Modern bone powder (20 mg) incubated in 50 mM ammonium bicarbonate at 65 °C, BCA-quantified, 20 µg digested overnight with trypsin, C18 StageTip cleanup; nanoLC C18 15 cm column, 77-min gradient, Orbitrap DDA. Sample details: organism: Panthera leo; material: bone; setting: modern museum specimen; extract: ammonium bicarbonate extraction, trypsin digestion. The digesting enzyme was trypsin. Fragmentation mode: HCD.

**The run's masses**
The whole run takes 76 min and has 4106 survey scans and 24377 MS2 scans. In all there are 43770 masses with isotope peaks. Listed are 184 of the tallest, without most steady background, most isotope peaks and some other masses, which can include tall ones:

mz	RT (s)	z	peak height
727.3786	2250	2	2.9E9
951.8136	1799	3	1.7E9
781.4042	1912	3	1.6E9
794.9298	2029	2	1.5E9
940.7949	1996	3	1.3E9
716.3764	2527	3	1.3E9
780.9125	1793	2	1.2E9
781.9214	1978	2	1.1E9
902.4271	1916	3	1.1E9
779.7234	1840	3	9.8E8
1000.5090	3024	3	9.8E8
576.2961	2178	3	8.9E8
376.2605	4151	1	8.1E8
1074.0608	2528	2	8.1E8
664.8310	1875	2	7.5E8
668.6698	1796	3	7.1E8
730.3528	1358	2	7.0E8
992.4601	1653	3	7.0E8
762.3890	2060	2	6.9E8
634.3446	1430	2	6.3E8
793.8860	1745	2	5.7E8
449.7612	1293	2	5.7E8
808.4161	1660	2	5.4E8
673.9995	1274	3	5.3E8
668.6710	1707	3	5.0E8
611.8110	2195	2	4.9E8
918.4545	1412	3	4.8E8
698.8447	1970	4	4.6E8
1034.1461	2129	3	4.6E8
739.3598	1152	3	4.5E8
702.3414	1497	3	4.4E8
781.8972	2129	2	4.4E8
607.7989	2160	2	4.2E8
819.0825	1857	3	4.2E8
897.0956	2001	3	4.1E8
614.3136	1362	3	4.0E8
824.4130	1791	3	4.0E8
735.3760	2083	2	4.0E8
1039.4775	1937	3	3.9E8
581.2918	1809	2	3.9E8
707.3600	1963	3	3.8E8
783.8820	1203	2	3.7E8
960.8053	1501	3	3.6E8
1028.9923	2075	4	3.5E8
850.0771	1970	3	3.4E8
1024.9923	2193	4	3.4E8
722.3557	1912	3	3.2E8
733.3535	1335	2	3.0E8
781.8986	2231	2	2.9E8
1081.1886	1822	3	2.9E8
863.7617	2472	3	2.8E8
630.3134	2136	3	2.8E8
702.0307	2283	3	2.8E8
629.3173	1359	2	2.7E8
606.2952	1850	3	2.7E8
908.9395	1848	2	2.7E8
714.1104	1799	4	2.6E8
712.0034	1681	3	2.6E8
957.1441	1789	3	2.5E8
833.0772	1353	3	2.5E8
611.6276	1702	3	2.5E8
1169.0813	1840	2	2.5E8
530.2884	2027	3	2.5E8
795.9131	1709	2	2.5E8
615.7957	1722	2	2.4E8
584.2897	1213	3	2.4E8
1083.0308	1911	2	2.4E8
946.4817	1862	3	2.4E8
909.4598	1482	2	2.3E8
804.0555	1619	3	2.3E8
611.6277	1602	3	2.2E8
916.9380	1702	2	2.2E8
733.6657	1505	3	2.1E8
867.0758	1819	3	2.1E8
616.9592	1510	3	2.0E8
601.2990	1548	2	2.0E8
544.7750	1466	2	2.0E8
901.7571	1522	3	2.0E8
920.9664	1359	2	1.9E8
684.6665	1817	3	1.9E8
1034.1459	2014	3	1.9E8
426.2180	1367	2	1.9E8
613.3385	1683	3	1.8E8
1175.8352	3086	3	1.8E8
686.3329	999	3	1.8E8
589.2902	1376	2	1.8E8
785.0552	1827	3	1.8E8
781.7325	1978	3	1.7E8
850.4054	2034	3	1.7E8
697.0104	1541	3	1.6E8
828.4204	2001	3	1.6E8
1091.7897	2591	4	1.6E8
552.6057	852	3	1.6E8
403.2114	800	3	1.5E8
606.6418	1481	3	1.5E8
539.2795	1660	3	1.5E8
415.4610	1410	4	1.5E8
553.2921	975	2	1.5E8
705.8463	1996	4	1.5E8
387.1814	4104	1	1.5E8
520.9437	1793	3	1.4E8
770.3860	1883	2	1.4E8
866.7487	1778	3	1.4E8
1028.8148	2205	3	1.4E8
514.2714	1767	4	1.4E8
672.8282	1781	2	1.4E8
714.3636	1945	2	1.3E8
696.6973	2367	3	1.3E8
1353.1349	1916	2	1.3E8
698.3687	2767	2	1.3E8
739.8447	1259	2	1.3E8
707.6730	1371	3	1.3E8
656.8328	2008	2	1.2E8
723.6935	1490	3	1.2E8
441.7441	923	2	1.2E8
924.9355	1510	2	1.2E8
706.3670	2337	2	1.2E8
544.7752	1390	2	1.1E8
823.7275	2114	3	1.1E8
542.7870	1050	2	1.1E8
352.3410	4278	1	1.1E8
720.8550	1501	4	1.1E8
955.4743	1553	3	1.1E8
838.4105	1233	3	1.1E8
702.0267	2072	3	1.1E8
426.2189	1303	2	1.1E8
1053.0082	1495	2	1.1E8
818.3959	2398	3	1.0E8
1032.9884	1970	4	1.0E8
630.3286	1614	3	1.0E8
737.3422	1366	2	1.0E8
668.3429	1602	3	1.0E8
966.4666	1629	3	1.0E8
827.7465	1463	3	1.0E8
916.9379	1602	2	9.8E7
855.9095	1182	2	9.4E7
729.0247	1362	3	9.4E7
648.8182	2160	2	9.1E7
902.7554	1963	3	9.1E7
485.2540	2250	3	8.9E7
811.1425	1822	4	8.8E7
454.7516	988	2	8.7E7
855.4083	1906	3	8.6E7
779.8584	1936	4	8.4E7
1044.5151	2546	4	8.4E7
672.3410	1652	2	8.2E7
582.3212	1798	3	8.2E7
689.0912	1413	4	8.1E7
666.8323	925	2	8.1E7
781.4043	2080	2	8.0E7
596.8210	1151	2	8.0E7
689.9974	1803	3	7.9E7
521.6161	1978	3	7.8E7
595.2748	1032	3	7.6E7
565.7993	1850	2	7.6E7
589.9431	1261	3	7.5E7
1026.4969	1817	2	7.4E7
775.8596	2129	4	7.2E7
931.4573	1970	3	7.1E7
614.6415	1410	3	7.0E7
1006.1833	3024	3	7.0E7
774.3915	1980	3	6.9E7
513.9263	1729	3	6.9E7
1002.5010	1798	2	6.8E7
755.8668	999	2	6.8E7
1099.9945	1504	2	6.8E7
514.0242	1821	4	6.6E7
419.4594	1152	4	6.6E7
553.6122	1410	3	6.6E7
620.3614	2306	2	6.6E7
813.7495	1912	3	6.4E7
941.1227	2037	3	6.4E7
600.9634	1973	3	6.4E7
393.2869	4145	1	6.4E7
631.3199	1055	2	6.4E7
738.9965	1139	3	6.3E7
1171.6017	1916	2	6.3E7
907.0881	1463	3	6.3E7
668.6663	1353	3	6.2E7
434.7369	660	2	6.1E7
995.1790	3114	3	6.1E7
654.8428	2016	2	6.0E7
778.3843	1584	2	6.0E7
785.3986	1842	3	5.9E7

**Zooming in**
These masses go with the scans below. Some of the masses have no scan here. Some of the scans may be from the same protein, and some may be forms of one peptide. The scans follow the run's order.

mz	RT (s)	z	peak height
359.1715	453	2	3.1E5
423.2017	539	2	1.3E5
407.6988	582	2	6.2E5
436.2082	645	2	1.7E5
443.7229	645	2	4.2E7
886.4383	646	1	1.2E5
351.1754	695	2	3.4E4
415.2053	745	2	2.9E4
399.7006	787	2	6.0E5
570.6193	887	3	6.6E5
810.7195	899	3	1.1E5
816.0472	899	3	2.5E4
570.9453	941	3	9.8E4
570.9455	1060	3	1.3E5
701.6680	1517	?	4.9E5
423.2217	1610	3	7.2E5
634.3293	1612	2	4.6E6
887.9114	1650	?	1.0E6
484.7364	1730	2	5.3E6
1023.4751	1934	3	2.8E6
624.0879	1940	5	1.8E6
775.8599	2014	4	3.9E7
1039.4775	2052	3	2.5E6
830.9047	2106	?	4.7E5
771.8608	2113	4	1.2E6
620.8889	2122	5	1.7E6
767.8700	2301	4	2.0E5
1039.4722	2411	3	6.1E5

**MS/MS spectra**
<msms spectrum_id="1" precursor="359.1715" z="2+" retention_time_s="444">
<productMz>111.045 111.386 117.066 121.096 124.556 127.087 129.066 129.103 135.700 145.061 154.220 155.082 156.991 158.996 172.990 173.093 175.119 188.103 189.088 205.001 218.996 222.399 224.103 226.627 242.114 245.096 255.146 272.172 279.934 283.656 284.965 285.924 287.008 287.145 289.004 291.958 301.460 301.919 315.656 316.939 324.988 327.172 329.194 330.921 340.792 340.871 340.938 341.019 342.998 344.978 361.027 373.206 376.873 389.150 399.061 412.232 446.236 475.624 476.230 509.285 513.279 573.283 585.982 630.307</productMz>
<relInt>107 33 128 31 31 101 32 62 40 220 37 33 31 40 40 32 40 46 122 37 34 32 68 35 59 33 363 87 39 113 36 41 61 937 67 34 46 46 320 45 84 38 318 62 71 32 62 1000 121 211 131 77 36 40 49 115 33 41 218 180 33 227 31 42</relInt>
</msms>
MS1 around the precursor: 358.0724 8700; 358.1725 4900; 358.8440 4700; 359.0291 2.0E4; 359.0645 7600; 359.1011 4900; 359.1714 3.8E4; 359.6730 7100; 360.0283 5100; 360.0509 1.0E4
What it could be:
#1 SGPM[Oxidation]GPR (0.99)
Source protein: Collagen type I alpha 1 chain (COL1A1, A0A8C8Y4U8, Panthera leo)
Annotated peaks: 117.066: a2 | 127.087: GP-CO internal | 145.061: b2 | 155.082: GP internal | 175.119: y1 | 224.103: b3-H2O | 242.114: b3 | 245.096: PM[Oxidation] internal | 255.146: y2-NH3 | 272.172: y2 | 283.656: y6-CH4SO(2+) | 287.145: y5(2+) | 315.656: y6(2+) | 327.172: p-CH4SO(2+) | 329.194: y3 | 389.150: b4 | 412.232: y4-CH4SO | 476.230: y4 | 509.285: y5-CH4SO | 573.283: y5 | 630.307: y6

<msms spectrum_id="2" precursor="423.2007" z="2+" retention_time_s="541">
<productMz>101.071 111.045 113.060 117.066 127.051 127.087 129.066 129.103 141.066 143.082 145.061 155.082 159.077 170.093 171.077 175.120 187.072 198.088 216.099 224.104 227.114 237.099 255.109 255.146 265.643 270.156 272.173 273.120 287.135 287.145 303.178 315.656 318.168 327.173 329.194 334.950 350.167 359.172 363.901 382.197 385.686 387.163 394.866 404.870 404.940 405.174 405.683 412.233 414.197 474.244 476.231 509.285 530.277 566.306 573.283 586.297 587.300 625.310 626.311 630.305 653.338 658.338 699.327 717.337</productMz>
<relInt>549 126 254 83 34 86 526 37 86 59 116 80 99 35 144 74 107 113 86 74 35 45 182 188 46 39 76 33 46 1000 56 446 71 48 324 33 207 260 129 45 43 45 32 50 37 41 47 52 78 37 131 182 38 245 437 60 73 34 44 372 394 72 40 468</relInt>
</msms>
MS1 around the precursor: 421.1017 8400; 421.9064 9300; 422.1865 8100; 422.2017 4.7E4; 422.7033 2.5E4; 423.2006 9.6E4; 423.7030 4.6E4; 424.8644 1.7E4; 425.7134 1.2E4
Compared with scan 1, this peptide measures about 128.06 Da heavier. Recurring here: that scan's y1, y2, y3, y4, y5, y5(2+), y6 and y6(2+). Moved by the same mass: that scan's b2 to 273.120 (b4 here).
What it could be:
#1 GASGPM[Oxidation]GPR (0.95)
Source protein: Collagen type I alpha 1 chain (COL1A1, A0A8C8Y4U8, Panthera leo)
Annotated peaks: 101.071: a2 | 117.066: SG-CO internal | 127.051: SG-H2O internal | 127.087: GP-CO internal | 129.066: b2 | 141.066: AS-H2O internal | 145.061: SG internal | 155.082: GP internal | 159.077: AS internal | 175.120: y1 | 198.088: b3-H2O | 216.099: b3 | 255.109: b4-H2O | 255.146: y2-NH3 | 272.173: y2 | 273.120: b4 | 287.145: y5(2+) | 315.656: y6(2+) | 327.173: y7-CH4SO(2+) | 329.194: y3 | 350.167: y7-H2O(2+) | 359.172: y7(2+) | 385.686: y8-H2O(2+) | 412.233: y4-CH4SO | 414.197: p-H2O(2+) | 476.231: y4 | 509.285: y5-CH4SO | 566.306: y6-CH4SO | 573.283: y5 | 630.305: y6 | 653.338: y7-CH4SO | 699.327: y7-H2O | 717.337: y7

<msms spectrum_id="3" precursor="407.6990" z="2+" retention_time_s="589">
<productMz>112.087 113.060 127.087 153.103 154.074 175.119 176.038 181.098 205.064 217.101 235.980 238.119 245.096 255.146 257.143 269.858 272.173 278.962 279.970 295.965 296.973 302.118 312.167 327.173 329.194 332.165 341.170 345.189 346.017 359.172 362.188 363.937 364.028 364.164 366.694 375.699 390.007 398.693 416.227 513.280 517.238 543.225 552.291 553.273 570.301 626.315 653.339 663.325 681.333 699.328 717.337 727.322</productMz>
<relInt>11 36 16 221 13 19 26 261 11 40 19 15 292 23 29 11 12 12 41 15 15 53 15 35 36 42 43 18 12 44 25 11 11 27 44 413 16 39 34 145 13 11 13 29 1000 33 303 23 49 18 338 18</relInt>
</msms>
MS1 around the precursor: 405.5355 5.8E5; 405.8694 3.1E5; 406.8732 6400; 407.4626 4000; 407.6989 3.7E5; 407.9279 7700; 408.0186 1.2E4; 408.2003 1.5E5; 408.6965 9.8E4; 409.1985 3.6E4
What it could be:
#1 PM[Oxidation]GPSGPR (0.99)
Source protein: Collagen type I alpha 1 chain (COL1A1, A0A8C8Y4U8, Panthera leo)
Annotated peaks: 112.087: imm R-NH3 | 175.119: y1 | 181.098: b2-CH4SO | 205.064: M[Oxidation]G internal | 217.101: a2 | 238.119: b3-CH4SO | 245.096: b2 | 255.146: y2-NH3 | 257.143: y5(2+) | 272.173: y2 | 302.118: b3 | 312.167: y3-NH3 | 327.173: y7-CH4SO(2+) | 329.194: y3 | 359.172: y7(2+) | 375.699: p-CH4SO(2+) | 398.693: p-H2O(2+) | 416.227: y4 | 513.280: y5 | 543.225: b6 | 552.291: y6-H2O | 553.273: y6-NH3 | 570.301: y6 | 653.339: y7-CH4SO | 699.328: y7-H2O | 717.337: y7

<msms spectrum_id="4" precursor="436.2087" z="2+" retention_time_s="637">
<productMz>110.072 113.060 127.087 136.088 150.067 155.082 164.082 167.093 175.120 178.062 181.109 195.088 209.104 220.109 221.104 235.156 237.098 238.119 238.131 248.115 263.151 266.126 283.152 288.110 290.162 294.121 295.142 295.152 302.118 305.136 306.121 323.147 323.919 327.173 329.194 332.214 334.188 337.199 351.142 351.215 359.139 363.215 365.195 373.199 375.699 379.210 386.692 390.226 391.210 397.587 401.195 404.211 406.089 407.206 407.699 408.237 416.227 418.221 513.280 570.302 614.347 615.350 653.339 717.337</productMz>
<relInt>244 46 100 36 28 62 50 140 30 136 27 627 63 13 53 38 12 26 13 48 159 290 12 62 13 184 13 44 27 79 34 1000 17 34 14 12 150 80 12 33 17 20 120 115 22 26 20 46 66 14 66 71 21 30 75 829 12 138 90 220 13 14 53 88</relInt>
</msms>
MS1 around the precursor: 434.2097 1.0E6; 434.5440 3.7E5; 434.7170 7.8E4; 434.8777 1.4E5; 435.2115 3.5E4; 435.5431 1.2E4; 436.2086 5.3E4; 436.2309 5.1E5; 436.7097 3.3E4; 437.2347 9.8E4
Compared with scan 3, the neutral mass is about 57.02 Da heavier. The peaks in common include scan 3's y1, y3, y4, y5, y6 and y7. Moved by the same mass: scan 3's b2 to 302.118 (b3 here), b3 to 359.139 (b4 here).
What it could be:
#1 GPM[Oxidation]GPSGPR (0.90)
Source protein: Collagen type I alpha 1 chain (COL1A1, A0A8C8Y4U8, Panthera leo)
Annotated peaks: 127.087: a2 | 155.082: b2 | 175.120: y1 | 238.119: b3-CH4SO | 295.142: b4-CH4SO | 302.118: b3 | 329.194: y3 | 359.139: b4 | 375.699: y8-CH4SO(2+) | 404.211: p-CH4SO(2+) | 407.699: y8(2+) | 416.227: y4 | 513.280: y5 | 570.302: y6 | 653.339: y7-CH4SO | 717.337: y7

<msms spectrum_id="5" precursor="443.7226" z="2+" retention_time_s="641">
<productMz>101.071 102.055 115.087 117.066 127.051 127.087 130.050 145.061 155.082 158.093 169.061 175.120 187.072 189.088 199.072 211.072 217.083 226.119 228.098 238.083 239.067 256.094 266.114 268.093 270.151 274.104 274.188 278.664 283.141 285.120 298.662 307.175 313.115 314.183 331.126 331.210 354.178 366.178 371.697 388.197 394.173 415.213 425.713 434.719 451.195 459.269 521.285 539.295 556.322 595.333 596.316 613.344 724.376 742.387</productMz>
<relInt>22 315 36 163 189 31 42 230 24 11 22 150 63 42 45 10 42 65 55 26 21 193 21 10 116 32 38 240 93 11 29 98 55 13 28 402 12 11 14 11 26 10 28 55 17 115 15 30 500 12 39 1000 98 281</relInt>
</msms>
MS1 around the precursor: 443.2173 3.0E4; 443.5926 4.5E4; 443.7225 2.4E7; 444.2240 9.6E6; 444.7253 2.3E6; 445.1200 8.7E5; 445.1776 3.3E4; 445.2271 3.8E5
What it could be:
#1 GSEGPQGVR (0.99)
Source protein: Collagen type I alpha 1 chain (COL1A1, A0A8C8Y4U8, Panthera leo)
Annotated peaks: 101.071: imm Q | 102.055: imm E | 117.066: a2 | 127.051: b2-H2O | 127.087: GP-CO internal | 145.061: b2 | 155.082: GP internal | 158.093: y1-NH3 | 169.061: EG-H2O internal | 175.120: y1 | 187.072: EG internal | 189.088: SE-CO internal | 199.072: SE-H2O internal | 217.083: SE internal | 226.119: PQ internal | 256.094: b3-H2O | 270.151: y5-NH3(2+) | 274.104: b3 | 274.188: y2 | 278.664: y5(2+) | 283.141: GPQ internal | 298.662: y6-NH3(2+) | 307.175: y6(2+) | 313.115: b4-H2O | 314.183: y3-NH3 | 331.126: b4 | 331.210: y3 | 371.697: y7(2+) | 415.213: y8(2+) | 434.719: p-H2O(2+) | 459.269: y4 | 539.295: y5-NH3 | 556.322: y5 | 596.316: y6-NH3 | 613.344: y6 | 724.376: y7-H2O | 742.387: y7

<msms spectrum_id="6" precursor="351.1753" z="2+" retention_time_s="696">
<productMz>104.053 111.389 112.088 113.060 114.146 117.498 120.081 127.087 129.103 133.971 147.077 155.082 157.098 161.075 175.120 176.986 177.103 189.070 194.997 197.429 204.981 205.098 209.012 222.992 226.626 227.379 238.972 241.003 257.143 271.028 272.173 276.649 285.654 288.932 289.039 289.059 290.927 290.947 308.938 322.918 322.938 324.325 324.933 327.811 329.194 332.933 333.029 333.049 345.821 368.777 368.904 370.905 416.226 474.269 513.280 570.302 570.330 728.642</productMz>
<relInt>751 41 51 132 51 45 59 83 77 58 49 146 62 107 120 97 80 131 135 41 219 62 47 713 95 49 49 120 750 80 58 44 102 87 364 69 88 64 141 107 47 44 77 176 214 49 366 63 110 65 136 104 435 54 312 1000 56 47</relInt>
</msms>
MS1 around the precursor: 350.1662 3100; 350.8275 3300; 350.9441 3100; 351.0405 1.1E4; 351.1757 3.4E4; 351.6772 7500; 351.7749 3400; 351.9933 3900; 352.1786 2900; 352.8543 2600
Compared with scan 3, this peptide measures about 113.05 Da lighter. The peaks in common include that scan's y1, y2, y3, y4, y5, y5(2+) and y6. Moved by the same mass: that scan's b3 to 189.070 (b2 here).
What it could be:
#1 MGPSGPR (0.99)
Source protein: Collagen type I alpha 1 chain (COL1A1, A0A8C8Y4U8, Panthera leo)
Annotated peaks: 104.053: imm M | 112.088: imm R-NH3 | 127.087: GP-CO internal | 155.082: GP internal | 161.075: a2 | 175.120: y1 | 189.070: b2 | 257.143: y5(2+) | 272.173: y2 | 276.649: y6-H2O(2+) | 285.654: y6(2+) | 329.194: y3 | 416.226: y4 | 513.280: y5 | 570.302: y6

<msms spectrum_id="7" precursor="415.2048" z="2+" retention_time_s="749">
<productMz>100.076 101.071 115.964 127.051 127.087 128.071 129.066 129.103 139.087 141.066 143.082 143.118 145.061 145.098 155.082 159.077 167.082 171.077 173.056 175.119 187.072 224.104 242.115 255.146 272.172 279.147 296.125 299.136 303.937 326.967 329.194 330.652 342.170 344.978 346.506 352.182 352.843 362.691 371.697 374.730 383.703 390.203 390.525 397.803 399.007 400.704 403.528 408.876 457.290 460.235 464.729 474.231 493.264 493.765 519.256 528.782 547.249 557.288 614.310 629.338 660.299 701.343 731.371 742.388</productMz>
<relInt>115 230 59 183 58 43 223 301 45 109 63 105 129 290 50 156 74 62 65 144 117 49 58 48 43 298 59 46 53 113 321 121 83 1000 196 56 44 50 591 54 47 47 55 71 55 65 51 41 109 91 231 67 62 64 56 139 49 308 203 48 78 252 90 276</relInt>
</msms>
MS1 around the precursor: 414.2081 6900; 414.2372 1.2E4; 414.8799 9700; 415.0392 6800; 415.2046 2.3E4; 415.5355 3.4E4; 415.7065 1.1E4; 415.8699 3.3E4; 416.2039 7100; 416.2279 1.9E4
Against scan 2, the neutral mass is about 15.99 Da lighter. Shared peaks include scan 2's b2, y1, y2 and y3. Shifted by that mass, divided by the ion's charge: scan 2's y4 to 460.235, y5 to 557.288, y5(2+) to 279.147, y6 to 614.310, y7 to 701.343.
What it could be:
#1 GASGPMGPR (0.99)
Source protein: Collagen type I alpha 1 chain (COL1A1, A0A8C8Y4U8, Panthera leo)
Annotated peaks: 101.071: a2 | 129.066: b2 | 175.119: y1 | 224.104: SGP-H2O internal | 242.115: SGP internal | 255.146: y2-NH3 | 272.172: y2 | 279.147: y5(2+) | 329.194: y3 | 342.170: y7-H2O(2+) | 460.235: y4 | 557.288: y5 | 614.310: y6 | 701.343: y7

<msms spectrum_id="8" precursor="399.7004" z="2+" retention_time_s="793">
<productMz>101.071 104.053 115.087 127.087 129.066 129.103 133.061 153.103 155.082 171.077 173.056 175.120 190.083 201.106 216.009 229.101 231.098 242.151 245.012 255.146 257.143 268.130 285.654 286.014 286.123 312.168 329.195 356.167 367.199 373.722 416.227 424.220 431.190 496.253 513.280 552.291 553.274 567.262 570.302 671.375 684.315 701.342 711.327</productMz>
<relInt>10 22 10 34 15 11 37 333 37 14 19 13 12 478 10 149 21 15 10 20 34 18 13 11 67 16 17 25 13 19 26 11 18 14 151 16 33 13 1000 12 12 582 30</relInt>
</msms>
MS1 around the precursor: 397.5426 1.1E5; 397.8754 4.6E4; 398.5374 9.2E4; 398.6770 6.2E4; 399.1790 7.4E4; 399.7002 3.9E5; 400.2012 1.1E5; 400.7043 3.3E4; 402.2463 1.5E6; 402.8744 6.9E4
Compared with scan 3, this peptide measures about 16.00 Da lighter. Recurring here: scan 3's y1, y3, y4, y5, y5(2+) and y6. Moved by the same mass: that scan's b2 to 229.101, b3 to 286.123, y7 to 701.342.
What it could be:
#1 PMGPSGPR (0.99)
Source protein: Collagen type I alpha 1 chain (COL1A1, A0A8C8Y4U8, Panthera leo)
Annotated peaks: 104.053: imm M | 127.087: GP-CO internal | 155.082: GP internal | 175.120: y1 | 201.106: a2 | 229.101: b2 | 255.146: y2-NH3 | 257.143: y5(2+) | 285.654: y6(2+) | 286.123: b3 | 312.168: y3-NH3 | 329.195: y3 | 416.227: y4 | 496.253: y5-NH3 | 513.280: y5 | 552.291: y6-H2O | 553.274: y6-NH3 | 570.302: y6 | 684.315: y7-NH3 | 701.342: y7

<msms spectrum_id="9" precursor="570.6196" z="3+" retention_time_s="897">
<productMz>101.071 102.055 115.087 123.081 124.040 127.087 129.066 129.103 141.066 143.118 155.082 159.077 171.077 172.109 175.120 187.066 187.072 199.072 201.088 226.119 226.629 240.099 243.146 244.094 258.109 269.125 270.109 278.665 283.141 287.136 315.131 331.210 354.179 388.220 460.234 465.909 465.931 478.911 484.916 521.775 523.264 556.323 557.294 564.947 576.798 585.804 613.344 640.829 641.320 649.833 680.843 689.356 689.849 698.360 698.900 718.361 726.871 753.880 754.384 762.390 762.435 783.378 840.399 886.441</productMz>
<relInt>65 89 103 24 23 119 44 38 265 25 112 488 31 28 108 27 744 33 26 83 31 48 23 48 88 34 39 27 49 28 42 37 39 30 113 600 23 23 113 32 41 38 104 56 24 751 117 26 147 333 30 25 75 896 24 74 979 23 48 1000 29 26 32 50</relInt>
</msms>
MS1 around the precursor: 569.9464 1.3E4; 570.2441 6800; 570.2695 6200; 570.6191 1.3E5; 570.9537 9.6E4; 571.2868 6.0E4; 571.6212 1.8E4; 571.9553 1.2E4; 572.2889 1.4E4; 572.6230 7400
Compared with scan 5, this peptide measures about 823.41 Da heavier. The peaks in common include that scan's y1, y3, y5, y5(2+) and y6.
What it could be:
#1 GEAGPQGARGSEGPQGVR (0.99)
Source protein: Collagen type I alpha 1 chain (COL1A1, A0A8C8Y4U8, Panthera leo)
Annotated peaks: 101.071: imm Q | 102.055: imm E | 127.087: GP-CO internal | 129.066: AG internal | 155.082: GP internal | 159.077: a2 | 175.120: y1 | 187.072: b2 | 201.088: EA internal | 226.119: PQ internal | 240.099: b3-H2O | 258.109: b3 | 278.665: y5(2+) | 283.141: GPQ internal | 287.136: a4 | 315.131: b4 | 331.210: y3 | 354.179: AGPQ internal | 484.916: y15(3+) | 521.775: y10(2+) | 556.323: y5 | 557.294: y11(2+) | 564.947: p-NH3(3+) | 576.798: y12-H2O(2+) | 585.804: y12(2+) | 613.344: y6 | 640.829: y13-H2O(2+) | 641.320: y13-NH3(2+) | 649.833: y13(2+) | 689.356: y14-H2O(2+) | 689.849: y14-NH3(2+) | 698.360: y14(2+) | 718.361: y15-NH3(2+) | 726.871: y15(2+) | 753.880: y16-NH3(2+) | 762.390: y16(2+) | 886.441: y9

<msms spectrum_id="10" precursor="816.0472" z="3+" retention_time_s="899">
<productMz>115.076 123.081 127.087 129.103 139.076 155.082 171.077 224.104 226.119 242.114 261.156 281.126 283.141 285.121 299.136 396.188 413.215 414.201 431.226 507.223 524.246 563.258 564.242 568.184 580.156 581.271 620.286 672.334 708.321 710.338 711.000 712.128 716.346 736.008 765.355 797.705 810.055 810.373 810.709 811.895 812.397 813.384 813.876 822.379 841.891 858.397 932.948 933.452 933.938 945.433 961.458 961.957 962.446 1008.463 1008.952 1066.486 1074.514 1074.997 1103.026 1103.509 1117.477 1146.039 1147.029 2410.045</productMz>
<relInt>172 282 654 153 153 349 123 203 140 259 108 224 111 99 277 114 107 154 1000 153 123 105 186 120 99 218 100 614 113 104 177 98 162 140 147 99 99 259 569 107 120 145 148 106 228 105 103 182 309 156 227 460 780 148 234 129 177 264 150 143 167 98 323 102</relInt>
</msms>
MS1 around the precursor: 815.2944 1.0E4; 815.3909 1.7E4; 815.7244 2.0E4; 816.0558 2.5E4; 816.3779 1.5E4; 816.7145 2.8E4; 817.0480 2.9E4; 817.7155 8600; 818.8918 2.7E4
What it could be:
#1 GPSGPQGPSGPP[Oxidation]GP[Oxidation]KGNSGEP[Oxidation]GAP[Oxidation]GNK (0.35)
#2 GPSGPQGPSGP[Oxidation]P[Oxidation]GPKGNSGEP[Oxidation]GAP[Oxidation]GNK (0.35)
Localization is not certain.
Source protein: Collagen type I alpha 1 chain (COL1A1, A0A8C8Y4U8, Panthera leo), if the peptide is right
Annotated peaks, taking the likeliest candidate: 127.087: a2 | 129.103: y1-H2O | 155.082: b2 | 171.077: P[Oxidation]G internal | 224.104: b3-H2O | 226.119: PQ internal | 242.114: b3 | 261.156: y2 | 281.126: b4-H2O | 283.141: GPQ internal | 285.121: P[Oxidation]GN internal | 299.136: b4 | 396.188: b5 | 413.215: y4-H2O | 414.201: y4-NH3 | 431.226: y4 | 507.223: b6-NH3 | 524.246: b6 | 563.258: b7-H2O | 564.242: b7-NH3 | 581.271: b7 | 672.334: y7 | 765.355: b9 | 810.055: p-H2O(3+) | 810.373: p-NH3(3+) | 810.709: p-NH3(3+) M+1 | 822.379: b10 | 858.397: y9 | 945.433: y10 | 961.957: y21(2+) | 1008.463: b23(2+) | 1074.514: y23(2+) | 1103.026: y24(2+)

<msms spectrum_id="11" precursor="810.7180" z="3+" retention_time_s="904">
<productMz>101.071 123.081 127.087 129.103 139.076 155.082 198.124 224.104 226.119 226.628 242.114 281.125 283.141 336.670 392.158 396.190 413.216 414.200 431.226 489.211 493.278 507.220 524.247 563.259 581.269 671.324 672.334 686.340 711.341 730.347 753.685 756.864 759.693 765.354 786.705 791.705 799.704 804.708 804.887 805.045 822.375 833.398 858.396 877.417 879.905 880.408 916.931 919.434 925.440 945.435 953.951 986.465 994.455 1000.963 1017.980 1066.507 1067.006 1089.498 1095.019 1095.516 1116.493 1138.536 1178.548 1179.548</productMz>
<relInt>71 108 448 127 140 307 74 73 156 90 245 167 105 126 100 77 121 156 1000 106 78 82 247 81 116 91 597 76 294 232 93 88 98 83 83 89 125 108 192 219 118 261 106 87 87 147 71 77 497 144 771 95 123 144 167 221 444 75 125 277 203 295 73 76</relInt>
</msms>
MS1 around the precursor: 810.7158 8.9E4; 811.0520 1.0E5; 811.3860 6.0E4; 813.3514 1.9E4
What it could be:
#1 GPSGPQGPSGPP[Oxidation]GPKGNSGEP[Oxidation]GAP[Oxidation]GNK (0.70)
Source protein: Collagen type I alpha 1 chain (COL1A1, A0A8C8Y4U8, Panthera leo), if the peptide is right
Annotated peaks: 101.071: imm Q | 127.087: a2 | 129.103: y1-H2O | 155.082: b2 | 198.124: PQ-CO internal | 224.104: b3-H2O | 226.119: PQ internal | 242.114: b3 | 281.125: b4-H2O | 283.141: GPQ internal | 336.670: y7(2+) | 396.190: b5 | 413.216: y4-H2O | 414.200: y4-NH3 | 431.226: y4 | 493.278: PP[Oxidation]GPK internal | 507.220: b6-NH3 | 524.247: b6 | 563.259: b7-H2O | 581.269: b7 | 671.324: y14(2+) | 672.334: y7 | 686.340: b16(2+) | 730.347: y24(3+) | 765.354: b9 | 791.705: y26(3+) | 804.708: p-H2O(3+) | 804.887: y17(2+) | 805.045: p-NH3(3+) | 822.375: b10 | 833.398: y18(2+) | 858.396: y9 | 879.905: b20(2+) | 880.408: b20(2+) M+1 | 916.931: y20-NH3(2+) | 919.434: b11 | 925.440: y20(2+) | 945.435: y10 | 953.951: y21(2+) | 1017.980: y22(2+) | 1066.507: y23(2+) | 1067.006: y23(2+) M+1 | 1089.498: b13 | 1095.019: y24(2+) | 1095.516: y24(2+) M+1 | 1116.493: y12 | 1138.536: y25(2+) | 1178.548: y26-NH3(2+)

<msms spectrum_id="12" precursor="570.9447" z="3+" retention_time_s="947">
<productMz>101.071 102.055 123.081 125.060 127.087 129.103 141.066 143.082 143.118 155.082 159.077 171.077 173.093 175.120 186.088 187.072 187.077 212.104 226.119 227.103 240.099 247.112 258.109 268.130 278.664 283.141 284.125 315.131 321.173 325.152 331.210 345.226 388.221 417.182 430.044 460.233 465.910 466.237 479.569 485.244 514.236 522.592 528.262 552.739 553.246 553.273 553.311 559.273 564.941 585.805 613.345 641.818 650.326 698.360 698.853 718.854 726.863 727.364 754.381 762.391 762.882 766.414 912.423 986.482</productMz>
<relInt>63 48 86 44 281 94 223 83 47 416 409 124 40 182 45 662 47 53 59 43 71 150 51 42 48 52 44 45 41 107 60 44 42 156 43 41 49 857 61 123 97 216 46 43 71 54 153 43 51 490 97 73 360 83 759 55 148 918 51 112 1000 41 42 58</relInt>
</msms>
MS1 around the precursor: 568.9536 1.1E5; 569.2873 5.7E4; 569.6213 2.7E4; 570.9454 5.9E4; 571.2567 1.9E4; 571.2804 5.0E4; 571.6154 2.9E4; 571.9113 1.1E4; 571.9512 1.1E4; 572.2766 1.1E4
Relative to scan 9, this peptide measures about 0.98 Da heavier. Shared peaks include that scan's b2, b3, b4, y1, y3, y5(2+), y6 and y12(2+). Shifted by that mass, divided by the ion's charge: scan 9's y13(2+) to 650.326, y14(2+) to 698.853, y15(2+) to 727.364, y15(3+) to 485.244, y16(2+) to 762.882.
What it could be:
#1 GEAGPQ[Deamidated]GARGSEGPQGVR (0.99)
Source protein: Collagen type I alpha 1 chain (COL1A1, A0A8C8Y4U8, Panthera leo)
Annotated peaks: 101.071: imm Q | 102.055: imm E | 127.087: GP-CO internal | 155.082: GP internal | 159.077: a2 | 175.120: y1 | 186.088: QG internal | 187.072: b2 | 226.119: PQ internal | 227.103: PQ[Deamidated] internal | 240.099: b3-H2O | 258.109: b3 | 278.664: y5(2+) | 283.141: GPQ internal | 284.125: GPQ[Deamidated] internal | 315.131: b4 | 331.210: y3 | 485.244: y15(3+) | 564.941: p-H2O(3+) | 585.805: y12(2+) | 613.345: y6 | 641.818: y13-NH3(2+) | 650.326: y13(2+) | 698.853: y14(2+) | 718.854: y15-NH3(2+) | 727.364: y15(2+) | 762.882: y16(2+)

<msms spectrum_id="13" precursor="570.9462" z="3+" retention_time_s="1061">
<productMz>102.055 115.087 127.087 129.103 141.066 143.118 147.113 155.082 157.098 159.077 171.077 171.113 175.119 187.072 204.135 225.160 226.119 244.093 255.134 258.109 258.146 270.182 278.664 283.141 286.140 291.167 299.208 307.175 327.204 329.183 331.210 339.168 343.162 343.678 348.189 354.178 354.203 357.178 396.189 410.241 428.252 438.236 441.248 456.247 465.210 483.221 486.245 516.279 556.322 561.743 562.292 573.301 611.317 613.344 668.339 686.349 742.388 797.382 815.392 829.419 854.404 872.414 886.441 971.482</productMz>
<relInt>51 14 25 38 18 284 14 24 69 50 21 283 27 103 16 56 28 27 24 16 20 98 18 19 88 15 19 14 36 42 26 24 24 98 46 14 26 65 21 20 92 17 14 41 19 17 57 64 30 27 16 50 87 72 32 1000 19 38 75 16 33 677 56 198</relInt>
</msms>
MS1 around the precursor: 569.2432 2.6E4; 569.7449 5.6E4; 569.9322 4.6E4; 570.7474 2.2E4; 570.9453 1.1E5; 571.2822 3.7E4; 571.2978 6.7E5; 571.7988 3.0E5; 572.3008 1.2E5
The same precursor as scan 12, but 2 min later. The peaks in common include that scan's b2, b3, y1, y3, y5(2+) and y6.
What it could be:
#1 GEAGPQ[Deamidated]GARGSEGPQGVR (0.60)
#2 GEAGPQGARGSEGPQGVR selected as M+1 (0.15)
#3 GEAGPQGAR[Deamidated]GSEGPQGVR (0.05)
Source protein: Collagen type I alpha 1 chain (COL1A1, A0A8C8Y4U8, Panthera leo), if the peptide is right
Annotated peaks, taking the likeliest candidate: 102.055: imm E | 159.077: a2 | 175.119: y1 | 187.072: b2 | 258.109: b3 | 278.664: y5(2+) | 307.175: y6(2+) | 331.210: y3 | 556.322: y5 | 613.344: y6 | 742.388: y7 | 829.419: y8 | 886.441: y9

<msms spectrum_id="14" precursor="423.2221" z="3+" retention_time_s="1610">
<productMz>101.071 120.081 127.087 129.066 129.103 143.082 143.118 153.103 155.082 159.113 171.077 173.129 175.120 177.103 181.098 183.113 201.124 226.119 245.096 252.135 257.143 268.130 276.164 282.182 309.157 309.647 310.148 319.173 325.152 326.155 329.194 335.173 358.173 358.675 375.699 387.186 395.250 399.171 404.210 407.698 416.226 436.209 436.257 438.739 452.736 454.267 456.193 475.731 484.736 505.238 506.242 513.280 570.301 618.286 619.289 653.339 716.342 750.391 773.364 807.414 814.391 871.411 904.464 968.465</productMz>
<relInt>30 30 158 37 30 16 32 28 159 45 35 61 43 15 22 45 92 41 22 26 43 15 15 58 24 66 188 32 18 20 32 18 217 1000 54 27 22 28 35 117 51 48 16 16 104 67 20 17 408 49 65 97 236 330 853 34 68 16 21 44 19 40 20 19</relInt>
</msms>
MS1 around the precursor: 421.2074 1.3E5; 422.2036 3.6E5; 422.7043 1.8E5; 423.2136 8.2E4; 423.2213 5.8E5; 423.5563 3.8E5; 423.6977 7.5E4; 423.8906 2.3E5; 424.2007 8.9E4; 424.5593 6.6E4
Compared with scan 4, the neutral mass is about 396.24 Da heavier. The peaks in common include that scan's y1, y3, y4, y5, y6 and y8(2+).
What it could be:
#1 ISVPGPM[Oxidation]GPSGPR (0.85)
#2 ISVPGP[Oxidation]MGPSGPR (0.15)
Localization is not certain.
Source protein: Collagen type I alpha 1 chain (COL1A1, A0A8C8Y4U8, Panthera leo)
Annotated peaks, taking the likeliest candidate: 173.129: a2 | 175.120: y1 | 183.113: b2-H2O | 201.124: b2 | 252.135: PGP internal | 257.143: y5(2+) | 282.182: b3-H2O | 329.194: y3 | 375.699: y8-CH4SO(2+) | 399.171: PGPM[Oxidation] internal | 404.210: y9-CH4SO(2+) | 407.698: y8(2+) | 416.226: y4 | 436.209: y9(2+) | 436.257: b5-H2O | 452.736: y10-CH4SO(2+) | 454.267: b5 | 456.193: PGPM[Oxidation]G internal | 475.731: y10-H2O(2+) | 484.736: y10(2+) | 513.280: y5 | 570.301: y6 | 653.339: y7-CH4SO | 750.391: y8-CH4SO | 807.414: y9-CH4SO | 814.391: y8 | 871.411: y9 | 904.464: y10-CH4SO | 968.465: y10

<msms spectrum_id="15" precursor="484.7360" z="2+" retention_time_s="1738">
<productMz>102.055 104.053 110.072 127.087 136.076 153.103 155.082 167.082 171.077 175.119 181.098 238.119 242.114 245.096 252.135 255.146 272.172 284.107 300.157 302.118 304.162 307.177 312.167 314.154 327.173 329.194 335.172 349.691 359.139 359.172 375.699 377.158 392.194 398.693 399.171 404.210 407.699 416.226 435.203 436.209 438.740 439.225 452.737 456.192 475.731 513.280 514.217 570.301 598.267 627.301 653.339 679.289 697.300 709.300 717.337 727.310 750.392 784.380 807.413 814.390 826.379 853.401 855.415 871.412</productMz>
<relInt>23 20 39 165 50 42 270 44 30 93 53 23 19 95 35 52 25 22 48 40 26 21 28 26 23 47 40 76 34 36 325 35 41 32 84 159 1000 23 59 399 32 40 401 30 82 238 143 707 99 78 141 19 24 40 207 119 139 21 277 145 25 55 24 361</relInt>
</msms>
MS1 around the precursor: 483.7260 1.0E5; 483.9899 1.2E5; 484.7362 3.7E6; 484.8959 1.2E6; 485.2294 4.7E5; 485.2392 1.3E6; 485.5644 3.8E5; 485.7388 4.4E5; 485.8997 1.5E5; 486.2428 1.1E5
Relative to scan 4, this peptide measures about 97.05 Da heavier. Shared peaks include scan 4's y1, y3, y4, y5, y6, y7 and y8(2+). Moved by the same mass: scan 4's b2 to 252.135 (b3 here), b3 to 399.171 (b4 here), b4 to 456.192 (b5 here).
What it could be:
#1 PGPM[Oxidation]GPSGPR (0.99)
Source protein: Collagen type I alpha 1 chain (COL1A1, A0A8C8Y4U8, Panthera leo)
Annotated peaks: 104.053: imm M | 127.087: a2 | 155.082: b2 | 175.119: y1 | 242.114: GPS internal | 245.096: PM[Oxidation] internal | 252.135: b3 | 255.146: y2-NH3 | 272.172: y2 | 302.118: GPM[Oxidation] internal | 312.167: y3-NH3 | 327.173: y7-CH4SO(2+) | 329.194: y3 | 335.172: b4-CH4SO | 359.139: GPM[Oxidation]G internal | 359.172: y7(2+) | 375.699: y8-CH4SO(2+) | 392.194: b5-CH4SO | 398.693: y8-H2O(2+) | 399.171: b4 | 404.210: y9-CH4SO(2+) | 407.699: y8(2+) | 416.226: y4 | 436.209: y9(2+) | 452.737: p-CH4SO(2+) | 456.192: b5 | 475.731: p-H2O(2+) | 513.280: y5 | 570.301: y6 | 653.339: y7-CH4SO | 679.289: b8-H2O | 697.300: b8 | 717.337: y7 | 750.392: y8-CH4SO | 807.413: y9-CH4SO | 814.390: y8 | 853.401: y9-H2O | 871.412: y9

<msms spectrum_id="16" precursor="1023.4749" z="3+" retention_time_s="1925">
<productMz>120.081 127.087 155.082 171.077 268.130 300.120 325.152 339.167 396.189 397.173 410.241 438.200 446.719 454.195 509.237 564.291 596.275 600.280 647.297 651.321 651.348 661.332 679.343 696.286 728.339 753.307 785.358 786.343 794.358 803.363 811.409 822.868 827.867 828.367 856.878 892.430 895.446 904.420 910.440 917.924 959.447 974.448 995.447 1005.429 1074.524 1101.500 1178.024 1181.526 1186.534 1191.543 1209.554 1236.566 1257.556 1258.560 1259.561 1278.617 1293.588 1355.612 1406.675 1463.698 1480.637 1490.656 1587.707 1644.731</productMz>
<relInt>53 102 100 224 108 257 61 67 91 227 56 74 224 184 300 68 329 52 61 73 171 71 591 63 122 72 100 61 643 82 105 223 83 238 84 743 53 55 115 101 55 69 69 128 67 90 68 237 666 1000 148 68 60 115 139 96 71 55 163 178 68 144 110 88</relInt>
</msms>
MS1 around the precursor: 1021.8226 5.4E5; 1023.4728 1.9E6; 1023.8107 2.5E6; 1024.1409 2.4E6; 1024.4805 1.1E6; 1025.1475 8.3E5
What it could be:
#1 GLP[Oxidation]GPP[Oxidation]GAP[Oxidation]GPQGFQGPP[Oxidation]GEPGEPGASGPMGPR (0.25)
Source protein: Collagen type I alpha 1 chain (COL1A1, A0A8C8Y4U8, Panthera leo), if the peptide is right
Annotated peaks: 120.081: imm F | 127.087: GP-CO internal | 155.082: GP internal | 171.077: P[Oxidation]G internal | 268.130: P[Oxidation]GP internal | 300.120: P[Oxidation]GE internal | 325.152: GPP[Oxidation]G internal | 339.167: PP[Oxidation]GA internal | 396.189: P[Oxidation]GPQ internal | 397.173: PP[Oxidation]GE internal | 438.200: P[Oxidation]GPP[Oxidation]G internal | 454.195: P[Oxidation]GEPG internal | 509.237: P[Oxidation]GPP[Oxidation]GA internal | 600.280: P[Oxidation]GPQGF internal | 651.348: a8 | 661.332: b8-H2O | 679.343: b8 | 794.358: y17-H2O(2+) | 803.363: y17(2+) | 822.868: y18-H2O(2+) | 1074.524: b12 | 1101.500: y23-H2O(2+) | 1186.534: y25-H2O(2+) | 1278.617: b14 | 1355.612: y29-H2O(2+) | 1406.675: b15 | 1463.698: b16 | 1644.731: y18-H2O

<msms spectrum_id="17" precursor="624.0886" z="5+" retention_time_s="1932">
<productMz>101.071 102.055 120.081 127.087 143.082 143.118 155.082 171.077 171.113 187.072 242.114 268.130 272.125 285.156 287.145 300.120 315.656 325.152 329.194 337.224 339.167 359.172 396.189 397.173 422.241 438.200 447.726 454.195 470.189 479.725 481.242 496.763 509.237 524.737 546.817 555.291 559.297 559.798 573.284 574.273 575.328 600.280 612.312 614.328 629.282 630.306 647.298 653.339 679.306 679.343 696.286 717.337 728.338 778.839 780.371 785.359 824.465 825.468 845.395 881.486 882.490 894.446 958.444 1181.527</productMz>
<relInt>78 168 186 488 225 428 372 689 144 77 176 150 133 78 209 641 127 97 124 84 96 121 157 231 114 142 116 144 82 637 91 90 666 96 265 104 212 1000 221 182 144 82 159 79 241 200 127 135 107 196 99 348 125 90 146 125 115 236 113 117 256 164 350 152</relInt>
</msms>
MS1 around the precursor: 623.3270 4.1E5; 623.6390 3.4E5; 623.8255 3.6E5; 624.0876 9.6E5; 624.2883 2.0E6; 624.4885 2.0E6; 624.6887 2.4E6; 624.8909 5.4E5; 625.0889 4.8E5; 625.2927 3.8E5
What it could be:
#1 GLP[Oxidation]GPP[Oxidation]GAP[Oxidation]GPQGFQGPP[Oxidation]GEP[Oxidation]GEP[Oxidation]GASGPM[Oxidation]GPR (0.20)
#2 GLP[Oxidation]GPP[Oxidation]GAP[Oxidation]GPQGFQGPP[Oxidation]GEP[Oxidation]GEP[Oxidation]GASGP[Oxidation]MGPR (0.10)
Localization is not certain.
Source protein: Collagen type I alpha 1 chain (COL1A1, A0A8C8Y4U8, Panthera leo), if the peptide is right
Annotated peaks, taking the likeliest candidate: 101.071: imm Q | 102.055: imm E | 120.081: imm F | 143.118: a2 | 171.113: b2 | 242.114: P[Oxidation]GA internal | 268.130: P[Oxidation]GP internal | 287.145: y5(2+) | 300.120: P[Oxidation]GE internal | 315.656: y6(2+) | 325.152: GPP[Oxidation]G internal | 329.194: y3 | 339.167: PP[Oxidation]GA internal | 359.172: y7(2+) | 396.189: P[Oxidation]GPQ internal | 397.173: PP[Oxidation]GE internal | 438.200: P[Oxidation]GPP[Oxidation]G internal | 447.726: y10-CH4SO(2+) | 470.189: P[Oxidation]GEP[Oxidation]G internal | 479.725: y10(2+) | 509.237: P[Oxidation]GPP[Oxidation]GA internal | 573.284: y5 | 600.280: P[Oxidation]GPQGF internal | 629.282: y13(2+) | 630.306: y6 | 653.339: y7-CH4SO | 679.343: b8 | 717.337: y7 | 778.839: y16(2+) | 845.395: y9 | 894.446: y10-CH4SO | 958.444: y10

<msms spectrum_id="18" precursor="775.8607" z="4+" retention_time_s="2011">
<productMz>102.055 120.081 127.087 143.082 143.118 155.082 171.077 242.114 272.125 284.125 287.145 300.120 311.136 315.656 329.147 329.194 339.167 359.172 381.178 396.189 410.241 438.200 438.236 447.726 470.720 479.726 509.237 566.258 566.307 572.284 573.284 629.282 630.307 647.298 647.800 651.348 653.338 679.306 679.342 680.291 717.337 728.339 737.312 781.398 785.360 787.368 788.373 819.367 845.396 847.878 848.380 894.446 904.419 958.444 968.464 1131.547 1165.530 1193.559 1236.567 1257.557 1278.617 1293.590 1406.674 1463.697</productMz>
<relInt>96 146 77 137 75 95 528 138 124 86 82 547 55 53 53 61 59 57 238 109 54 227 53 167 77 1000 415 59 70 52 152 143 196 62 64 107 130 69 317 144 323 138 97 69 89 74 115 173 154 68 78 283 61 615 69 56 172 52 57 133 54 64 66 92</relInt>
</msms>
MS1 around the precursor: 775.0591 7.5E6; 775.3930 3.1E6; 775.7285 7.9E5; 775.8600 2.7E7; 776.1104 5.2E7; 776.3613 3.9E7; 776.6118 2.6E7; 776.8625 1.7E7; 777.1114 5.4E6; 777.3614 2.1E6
What it could be:
#1 GLP[Oxidation]GPP[Oxidation]GAP[Oxidation]GPQGFQGPPGEP[Oxidation]GEP[Oxidation]GASGPM[Oxidation]GPR (0.25)
#2 GLP[Oxidation]GPP[Oxidation]GAP[Oxidation]GPQGFQGPPGEP[Oxidation]GEP[Oxidation]GASGP[Oxidation]MGPR (0.10)
Localization is not certain.
Source protein: Collagen type I alpha 1 chain (COL1A1, A0A8C8Y4U8, Panthera leo), if the peptide is right
Annotated peaks, taking the likeliest candidate: 102.055: imm E | 120.081: imm F | 127.087: GP-CO internal | 143.082: P[Oxidation]G-CO internal | 143.118: a2 | 155.082: GP internal | 171.077: P[Oxidation]G internal | 242.114: P[Oxidation]GA internal | 284.125: PGE internal | 287.145: y5(2+) | 300.120: GEP[Oxidation] internal | 315.656: y6(2+) | 329.147: P[Oxidation]GAS internal | 329.194: y3 | 339.167: PP[Oxidation]GA internal | 359.172: y7(2+) | 381.178: P[Oxidation]GPP[Oxidation] internal | 396.189: P[Oxidation]GPQ internal | 410.241: a5 | 438.200: P[Oxidation]GPP[Oxidation]G internal | 438.236: b5 | 447.726: y10-CH4SO(2+) | 470.720: y10-H2O(2+) | 479.726: y10(2+) | 509.237: P[Oxidation]GPP[Oxidation]GA internal | 566.307: y6-CH4SO | 573.284: y5 | 629.282: y13(2+) | 630.307: y6 | 651.348: a8 | 653.338: y7-CH4SO | 679.342: b8 | 717.337: y7 | 781.398: y9-CH4SO | 787.368: y17-CH4SO(2+) | 788.373: y8 | 819.367: y17(2+) | 845.396: y9 | 847.878: y18(2+) | 848.380: y18(2+) M+1 | 894.446: y10-CH4SO | 958.444: y10 | 1131.547: b13 | 1193.559: y13-CH4SO | 1257.557: y13 | 1278.617: b14 | 1406.674: b15 | 1463.697: b16

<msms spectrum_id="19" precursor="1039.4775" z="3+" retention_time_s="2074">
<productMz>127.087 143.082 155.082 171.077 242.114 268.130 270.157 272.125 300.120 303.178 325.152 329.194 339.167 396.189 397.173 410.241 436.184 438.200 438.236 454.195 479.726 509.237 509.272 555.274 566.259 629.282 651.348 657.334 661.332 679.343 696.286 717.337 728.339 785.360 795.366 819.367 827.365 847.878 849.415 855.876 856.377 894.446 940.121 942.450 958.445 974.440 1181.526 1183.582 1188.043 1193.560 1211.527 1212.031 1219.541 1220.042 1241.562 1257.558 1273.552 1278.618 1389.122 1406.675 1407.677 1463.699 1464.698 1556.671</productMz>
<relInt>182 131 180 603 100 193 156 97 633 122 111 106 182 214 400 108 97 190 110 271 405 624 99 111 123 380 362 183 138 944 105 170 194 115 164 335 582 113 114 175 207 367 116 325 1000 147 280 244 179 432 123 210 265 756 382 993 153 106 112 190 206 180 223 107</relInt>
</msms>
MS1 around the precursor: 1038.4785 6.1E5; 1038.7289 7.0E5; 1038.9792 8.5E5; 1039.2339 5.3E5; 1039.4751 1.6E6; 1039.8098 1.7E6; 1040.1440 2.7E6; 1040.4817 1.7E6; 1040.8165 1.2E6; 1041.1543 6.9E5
What it could be:
#1 GLP[Oxidation]GPP[Oxidation]GAP[Oxidation]GPQGFQGPP[Oxidation]GEP[Oxidation]GEP[Oxidation]GASGPM[Oxidation]GPR (0.20)
#2 GLP[Oxidation]GPP[Oxidation]GAP[Oxidation]GPQGFQGPP[Oxidation]GEP[Oxidation]GEP[Oxidation]GASGP[Oxidation]MGPR (0.10)
Localization is not certain.
Source protein: Collagen type I alpha 1 chain (COL1A1, A0A8C8Y4U8, Panthera leo), if the peptide is right
Annotated peaks, taking the likeliest candidate: 242.114: P[Oxidation]GA internal | 268.130: P[Oxidation]GP internal | 300.120: P[Oxidation]GE internal | 325.152: GPP[Oxidation]G internal | 329.194: y3 | 339.167: PP[Oxidation]GA internal | 396.189: P[Oxidation]GPQ internal | 397.173: PP[Oxidation]GE internal | 410.241: a5 | 438.200: P[Oxidation]GPP[Oxidation]G internal | 438.236: b5 | 479.726: y10(2+) | 509.237: P[Oxidation]GPP[Oxidation]GA internal | 629.282: y13(2+) | 651.348: a8 | 661.332: b8-H2O | 679.343: b8 | 717.337: y7 | 795.366: y17-CH4SO(2+) | 827.365: y17(2+) | 849.415: b10 | 855.876: y18(2+) | 856.377: y18(2+) M+1 | 894.446: y10-CH4SO | 958.445: y10 | 1193.560: y13-CH4SO | 1219.541: y25(2+) | 1220.042: y25(2+) M+1 | 1257.558: y13 | 1278.618: b14 | 1406.675: b15 | 1407.677: b15 M+1 | 1463.699: b16 | 1464.698: b16 M+1 | 1556.671: y16

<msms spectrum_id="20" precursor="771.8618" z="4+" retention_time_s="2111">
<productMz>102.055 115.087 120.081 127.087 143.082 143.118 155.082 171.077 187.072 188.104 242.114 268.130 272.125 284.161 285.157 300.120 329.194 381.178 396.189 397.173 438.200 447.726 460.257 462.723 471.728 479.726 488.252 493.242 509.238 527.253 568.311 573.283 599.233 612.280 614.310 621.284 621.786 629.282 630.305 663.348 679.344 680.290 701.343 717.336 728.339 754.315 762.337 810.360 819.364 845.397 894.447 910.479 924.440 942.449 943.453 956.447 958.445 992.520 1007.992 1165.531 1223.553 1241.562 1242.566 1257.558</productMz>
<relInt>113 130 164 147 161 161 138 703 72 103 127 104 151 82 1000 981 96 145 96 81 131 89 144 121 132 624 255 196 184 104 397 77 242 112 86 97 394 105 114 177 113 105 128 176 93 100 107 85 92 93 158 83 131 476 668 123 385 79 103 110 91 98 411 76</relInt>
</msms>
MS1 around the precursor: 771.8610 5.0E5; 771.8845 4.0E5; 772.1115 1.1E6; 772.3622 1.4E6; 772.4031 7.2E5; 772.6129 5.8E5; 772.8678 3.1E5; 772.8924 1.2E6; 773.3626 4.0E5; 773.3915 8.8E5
What it could be: none found

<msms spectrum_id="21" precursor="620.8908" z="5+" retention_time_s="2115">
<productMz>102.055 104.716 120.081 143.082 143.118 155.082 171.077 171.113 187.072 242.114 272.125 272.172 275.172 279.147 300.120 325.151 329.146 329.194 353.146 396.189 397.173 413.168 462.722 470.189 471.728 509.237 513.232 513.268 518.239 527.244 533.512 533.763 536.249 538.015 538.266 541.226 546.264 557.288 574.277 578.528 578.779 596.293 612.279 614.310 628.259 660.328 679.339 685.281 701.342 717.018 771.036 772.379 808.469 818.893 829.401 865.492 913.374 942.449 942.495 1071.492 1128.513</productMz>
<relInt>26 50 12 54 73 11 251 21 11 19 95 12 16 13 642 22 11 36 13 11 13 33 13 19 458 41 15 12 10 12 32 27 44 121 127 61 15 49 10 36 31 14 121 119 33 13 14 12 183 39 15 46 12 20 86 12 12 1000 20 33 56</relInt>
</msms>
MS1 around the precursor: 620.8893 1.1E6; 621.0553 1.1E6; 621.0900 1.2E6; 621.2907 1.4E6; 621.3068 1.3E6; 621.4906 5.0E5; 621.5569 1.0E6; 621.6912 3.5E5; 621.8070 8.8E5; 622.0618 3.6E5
What it could be:
#1 GLP[Oxidation]GPP[Oxidation]GAP[Oxidation]GPQGFQGPP[Oxidation]GEP[Oxidation]GEP[Oxidation]GASGPMGPR (0.30)
Source protein: Collagen type I alpha 1 chain (COL1A1, A0A8C8Y4U8, Panthera leo), if the peptide is right
Annotated peaks: 102.055: imm E | 120.081: imm F | 143.082: P[Oxidation]G-CO internal | 143.118: a2 | 155.082: GP internal | 171.077: P[Oxidation]G internal | 171.113: b2 | 187.072: GE internal | 242.114: P[Oxidation]GA internal | 272.172: y2 | 279.147: y5(2+) | 300.120: P[Oxidation]GE internal | 325.151: GPP[Oxidation]G internal | 329.146: P[Oxidation]GAS internal | 329.194: y3 | 396.189: P[Oxidation]GPQ internal | 397.173: PP[Oxidation]GE internal | 413.168: P[Oxidation]GEP[Oxidation] internal | 462.722: y10-H2O(2+) | 470.189: P[Oxidation]GEP[Oxidation]G internal | 471.728: y10(2+) | 509.237: P[Oxidation]GPP[Oxidation]GA internal | 527.244: y11-H2O(2+) | 536.249: y11(2+) | 541.226: P[Oxidation]GEP[Oxidation]GA internal | 557.288: y5 | 612.279: y13-H2O(2+) | 614.310: y6 | 679.339: b8 | 701.342: y7 | 772.379: y8 | 829.401: y9 | 942.449: y10 | 1071.492: y11 | 1128.513: y12

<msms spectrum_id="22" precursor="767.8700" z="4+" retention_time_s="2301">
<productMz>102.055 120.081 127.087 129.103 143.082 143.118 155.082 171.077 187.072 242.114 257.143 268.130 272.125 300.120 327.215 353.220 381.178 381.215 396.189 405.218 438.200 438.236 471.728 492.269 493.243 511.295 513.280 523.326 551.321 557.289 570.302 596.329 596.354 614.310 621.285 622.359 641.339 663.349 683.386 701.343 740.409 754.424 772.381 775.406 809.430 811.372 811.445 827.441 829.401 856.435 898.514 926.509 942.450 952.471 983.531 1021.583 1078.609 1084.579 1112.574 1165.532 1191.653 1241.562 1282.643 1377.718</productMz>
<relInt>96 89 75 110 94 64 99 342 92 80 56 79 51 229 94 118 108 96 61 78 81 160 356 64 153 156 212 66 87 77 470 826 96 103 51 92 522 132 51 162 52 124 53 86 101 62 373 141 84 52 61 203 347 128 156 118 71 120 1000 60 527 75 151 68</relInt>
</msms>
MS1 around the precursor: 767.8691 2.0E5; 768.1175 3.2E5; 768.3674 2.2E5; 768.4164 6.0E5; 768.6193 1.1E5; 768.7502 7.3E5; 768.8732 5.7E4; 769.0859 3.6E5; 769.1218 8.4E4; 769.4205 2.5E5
What it could be:
#1 GLP[Oxidation]GPPGAP[Oxidation]GPQGFQGPPGEP[Oxidation]GEP[Oxidation]GASGPMGPR (0.30)
#2 GLPGPP[Oxidation]GAP[Oxidation]GPQGFQGPPGEP[Oxidation]GEP[Oxidation]GASGPMGPR (0.05)
Localization is not certain.
Source protein: Collagen type I alpha 1 chain (COL1A1, A0A8C8Y4U8, Panthera leo), if the peptide is right
Annotated peaks, taking the likeliest candidate: 102.055: imm E | 120.081: imm F | 143.118: a2 | 438.236: b5 | 471.728: y10(2+) | 557.289: y5 | 614.310: y6 | 621.285: y13(2+) | 663.349: b8 | 701.343: y7 | 772.381: y8 | 811.372: y17(2+) | 829.401: y9 | 942.450: y10 | 1241.562: y13

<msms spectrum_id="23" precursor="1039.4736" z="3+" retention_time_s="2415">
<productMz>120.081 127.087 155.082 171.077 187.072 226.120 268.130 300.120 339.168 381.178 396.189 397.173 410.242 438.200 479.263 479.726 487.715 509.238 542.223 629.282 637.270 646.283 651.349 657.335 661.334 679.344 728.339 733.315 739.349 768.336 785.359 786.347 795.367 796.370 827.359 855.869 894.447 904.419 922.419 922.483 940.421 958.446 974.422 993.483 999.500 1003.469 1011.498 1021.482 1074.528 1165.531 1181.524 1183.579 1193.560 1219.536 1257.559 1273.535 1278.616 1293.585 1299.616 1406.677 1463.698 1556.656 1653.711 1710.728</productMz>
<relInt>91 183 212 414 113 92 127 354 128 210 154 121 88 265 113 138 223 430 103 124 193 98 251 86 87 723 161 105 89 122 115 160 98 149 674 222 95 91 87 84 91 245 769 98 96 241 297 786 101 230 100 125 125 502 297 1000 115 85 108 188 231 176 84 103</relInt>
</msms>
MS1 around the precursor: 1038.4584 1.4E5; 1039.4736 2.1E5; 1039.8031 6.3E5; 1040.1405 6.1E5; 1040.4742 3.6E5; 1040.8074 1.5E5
What it could be:
#1 GLP[Oxidation]GPP[Oxidation]GAP[Oxidation]GPQGFQGPPGEP[Oxidation]GEP[Oxidation]GASGP[Oxidation]M[Oxidation]GPR (0.15)
#2 GLP[Oxidation]GPP[Oxidation]GAP[Oxidation]GPQGFQGPPGEP[Oxidation]GEP[Oxidation]GASGPM[Oxidation]GP[Oxidation]R (0.15)
#3 GLP[Oxidation]GPP[Oxidation]GAP[Oxidation]GPQGFQGPPGEP[Oxidation]GEP[Oxidation]GASGP[Oxidation]MGP[Oxidation]R (0.05)
Localization is not certain.
Source protein: Collagen type I alpha 1 chain (COL1A1, A0A8C8Y4U8, Panthera leo), if the peptide is right
Annotated peaks, taking the likeliest candidate: 120.081: imm F | 127.087: GP-CO internal | 155.082: GP internal | 171.077: P[Oxidation]G internal | 187.072: GE internal | 226.120: PQ internal | 268.130: P[Oxidation]GP internal | 300.120: GEP[Oxidation] internal | 339.168: PP[Oxidation]GA internal | 381.178: P[Oxidation]GPP[Oxidation] internal | 396.189: P[Oxidation]GPQ internal | 397.173: PGEP[Oxidation] internal | 487.715: y10(2+) | 629.282: y6-NH3 | 637.270: y13(2+) | 661.334: b8-H2O | 679.344: b8 | 733.315: y7 | 786.347: y8-H2O | 827.359: y17(2+) | 855.869: y18(2+) | 974.422: y10 | 1074.528: b12 | 1219.536: y25(2+) | 1273.535: y13 | 1278.616: b14 | 1406.677: b15 | 1463.698: b16 | 1556.656: y16 | 1653.711: y17 | 1710.728: y18

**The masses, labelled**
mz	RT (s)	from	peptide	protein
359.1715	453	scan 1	SGPM[Oxidation]GPR	COL1A1
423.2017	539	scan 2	GASGPM[Oxidation]GPR	COL1A1
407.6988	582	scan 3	PM[Oxidation]GPSGPR	COL1A1
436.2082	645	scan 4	GPM[Oxidation]GPSGPR	COL1A1
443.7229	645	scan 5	GSEGPQGVR	COL1A1
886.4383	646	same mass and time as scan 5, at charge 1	GSEGPQGVR	COL1A1
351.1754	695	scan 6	MGPSGPR	COL1A1
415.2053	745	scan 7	GASGPMGPR	COL1A1
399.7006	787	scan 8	PMGPSGPR	COL1A1
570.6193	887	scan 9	GEAGPQGARGSEGPQGVR	COL1A1
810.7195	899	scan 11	GPSGPQGPSGPP[Oxidation]GPKGNSGEP[Oxidation]GAP[Oxidation]GNK (uncertain)	COL1A1, if the peptide is right
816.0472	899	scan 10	GPSGPQGPSGPP[Oxidation]GP[Oxidation]KGNSGEP[Oxidation]GAP[Oxidation]GNK (only a guess)	COL1A1, if the peptide is right
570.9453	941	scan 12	GEAGPQ[Deamidated]GARGSEGPQGVR	COL1A1
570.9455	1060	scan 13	GEAGPQ[Deamidated]GARGSEGPQGVR (uncertain)	COL1A1, if the peptide is right
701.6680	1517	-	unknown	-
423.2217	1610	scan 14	ISVPGPM[Oxidation]GPSGPR (site uncertain)	COL1A1
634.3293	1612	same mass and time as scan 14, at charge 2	ISVPGPM[Oxidation]GPSGPR (site uncertain)	COL1A1
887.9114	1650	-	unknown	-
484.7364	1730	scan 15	PGPM[Oxidation]GPSGPR	COL1A1
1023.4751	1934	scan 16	GLP[Oxidation]GPP[Oxidation]GAP[Oxidation]GPQGFQGPP[Oxidation]GEPGEPGASGPMGPR (only a guess)	COL1A1, if the peptide is right
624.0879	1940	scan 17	GLP[Oxidation]GPP[Oxidation]GAP[Oxidation]GPQGFQGPP[Oxidation]GEP[Oxidation]GEP[Oxidation]GASGPM[Oxidation]GPR (only a guess)	COL1A1, if the peptide is right
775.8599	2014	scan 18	GLP[Oxidation]GPP[Oxidation]GAP[Oxidation]GPQGFQGPPGEP[Oxidation]GEP[Oxidation]GASGPM[Oxidation]GPR (only a guess)	COL1A1, if the peptide is right
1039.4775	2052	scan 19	GLP[Oxidation]GPP[Oxidation]GAP[Oxidation]GPQGFQGPP[Oxidation]GEP[Oxidation]GEP[Oxidation]GASGPM[Oxidation]GPR (only a guess)	COL1A1, if the peptide is right
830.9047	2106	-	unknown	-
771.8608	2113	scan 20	unknown	-
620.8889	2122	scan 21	GLP[Oxidation]GPP[Oxidation]GAP[Oxidation]GPQGFQGPP[Oxidation]GEP[Oxidation]GEP[Oxidation]GASGPMGPR (only a guess)	COL1A1, if the peptide is right
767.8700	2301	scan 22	GLP[Oxidation]GPPGAP[Oxidation]GPQGFQGPPGEP[Oxidation]GEP[Oxidation]GASGPMGPR (only a guess)	COL1A1, if the peptide is right
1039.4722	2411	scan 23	GLP[Oxidation]GPP[Oxidation]GAP[Oxidation]GPQGFQGPPGEP[Oxidation]GEP[Oxidation]GASGP[Oxidation]M[Oxidation]GPR (only a guess)	COL1A1, if the peptide is right

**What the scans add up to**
- Scans 1, 2, 3, 4, 5, 6, 7, 8, 9, 12, 14 and 15: 9 peptides of Collagen type I alpha 1 chain (COL1A1, A0A8C8Y4U8, Panthera leo). These scans cover residues 172-184, 209-217 and 350-367 of its 1461 residues. Scans 10, 11, 13, 16, 17, 18, 19, 21, 22 and 23 may belong here too.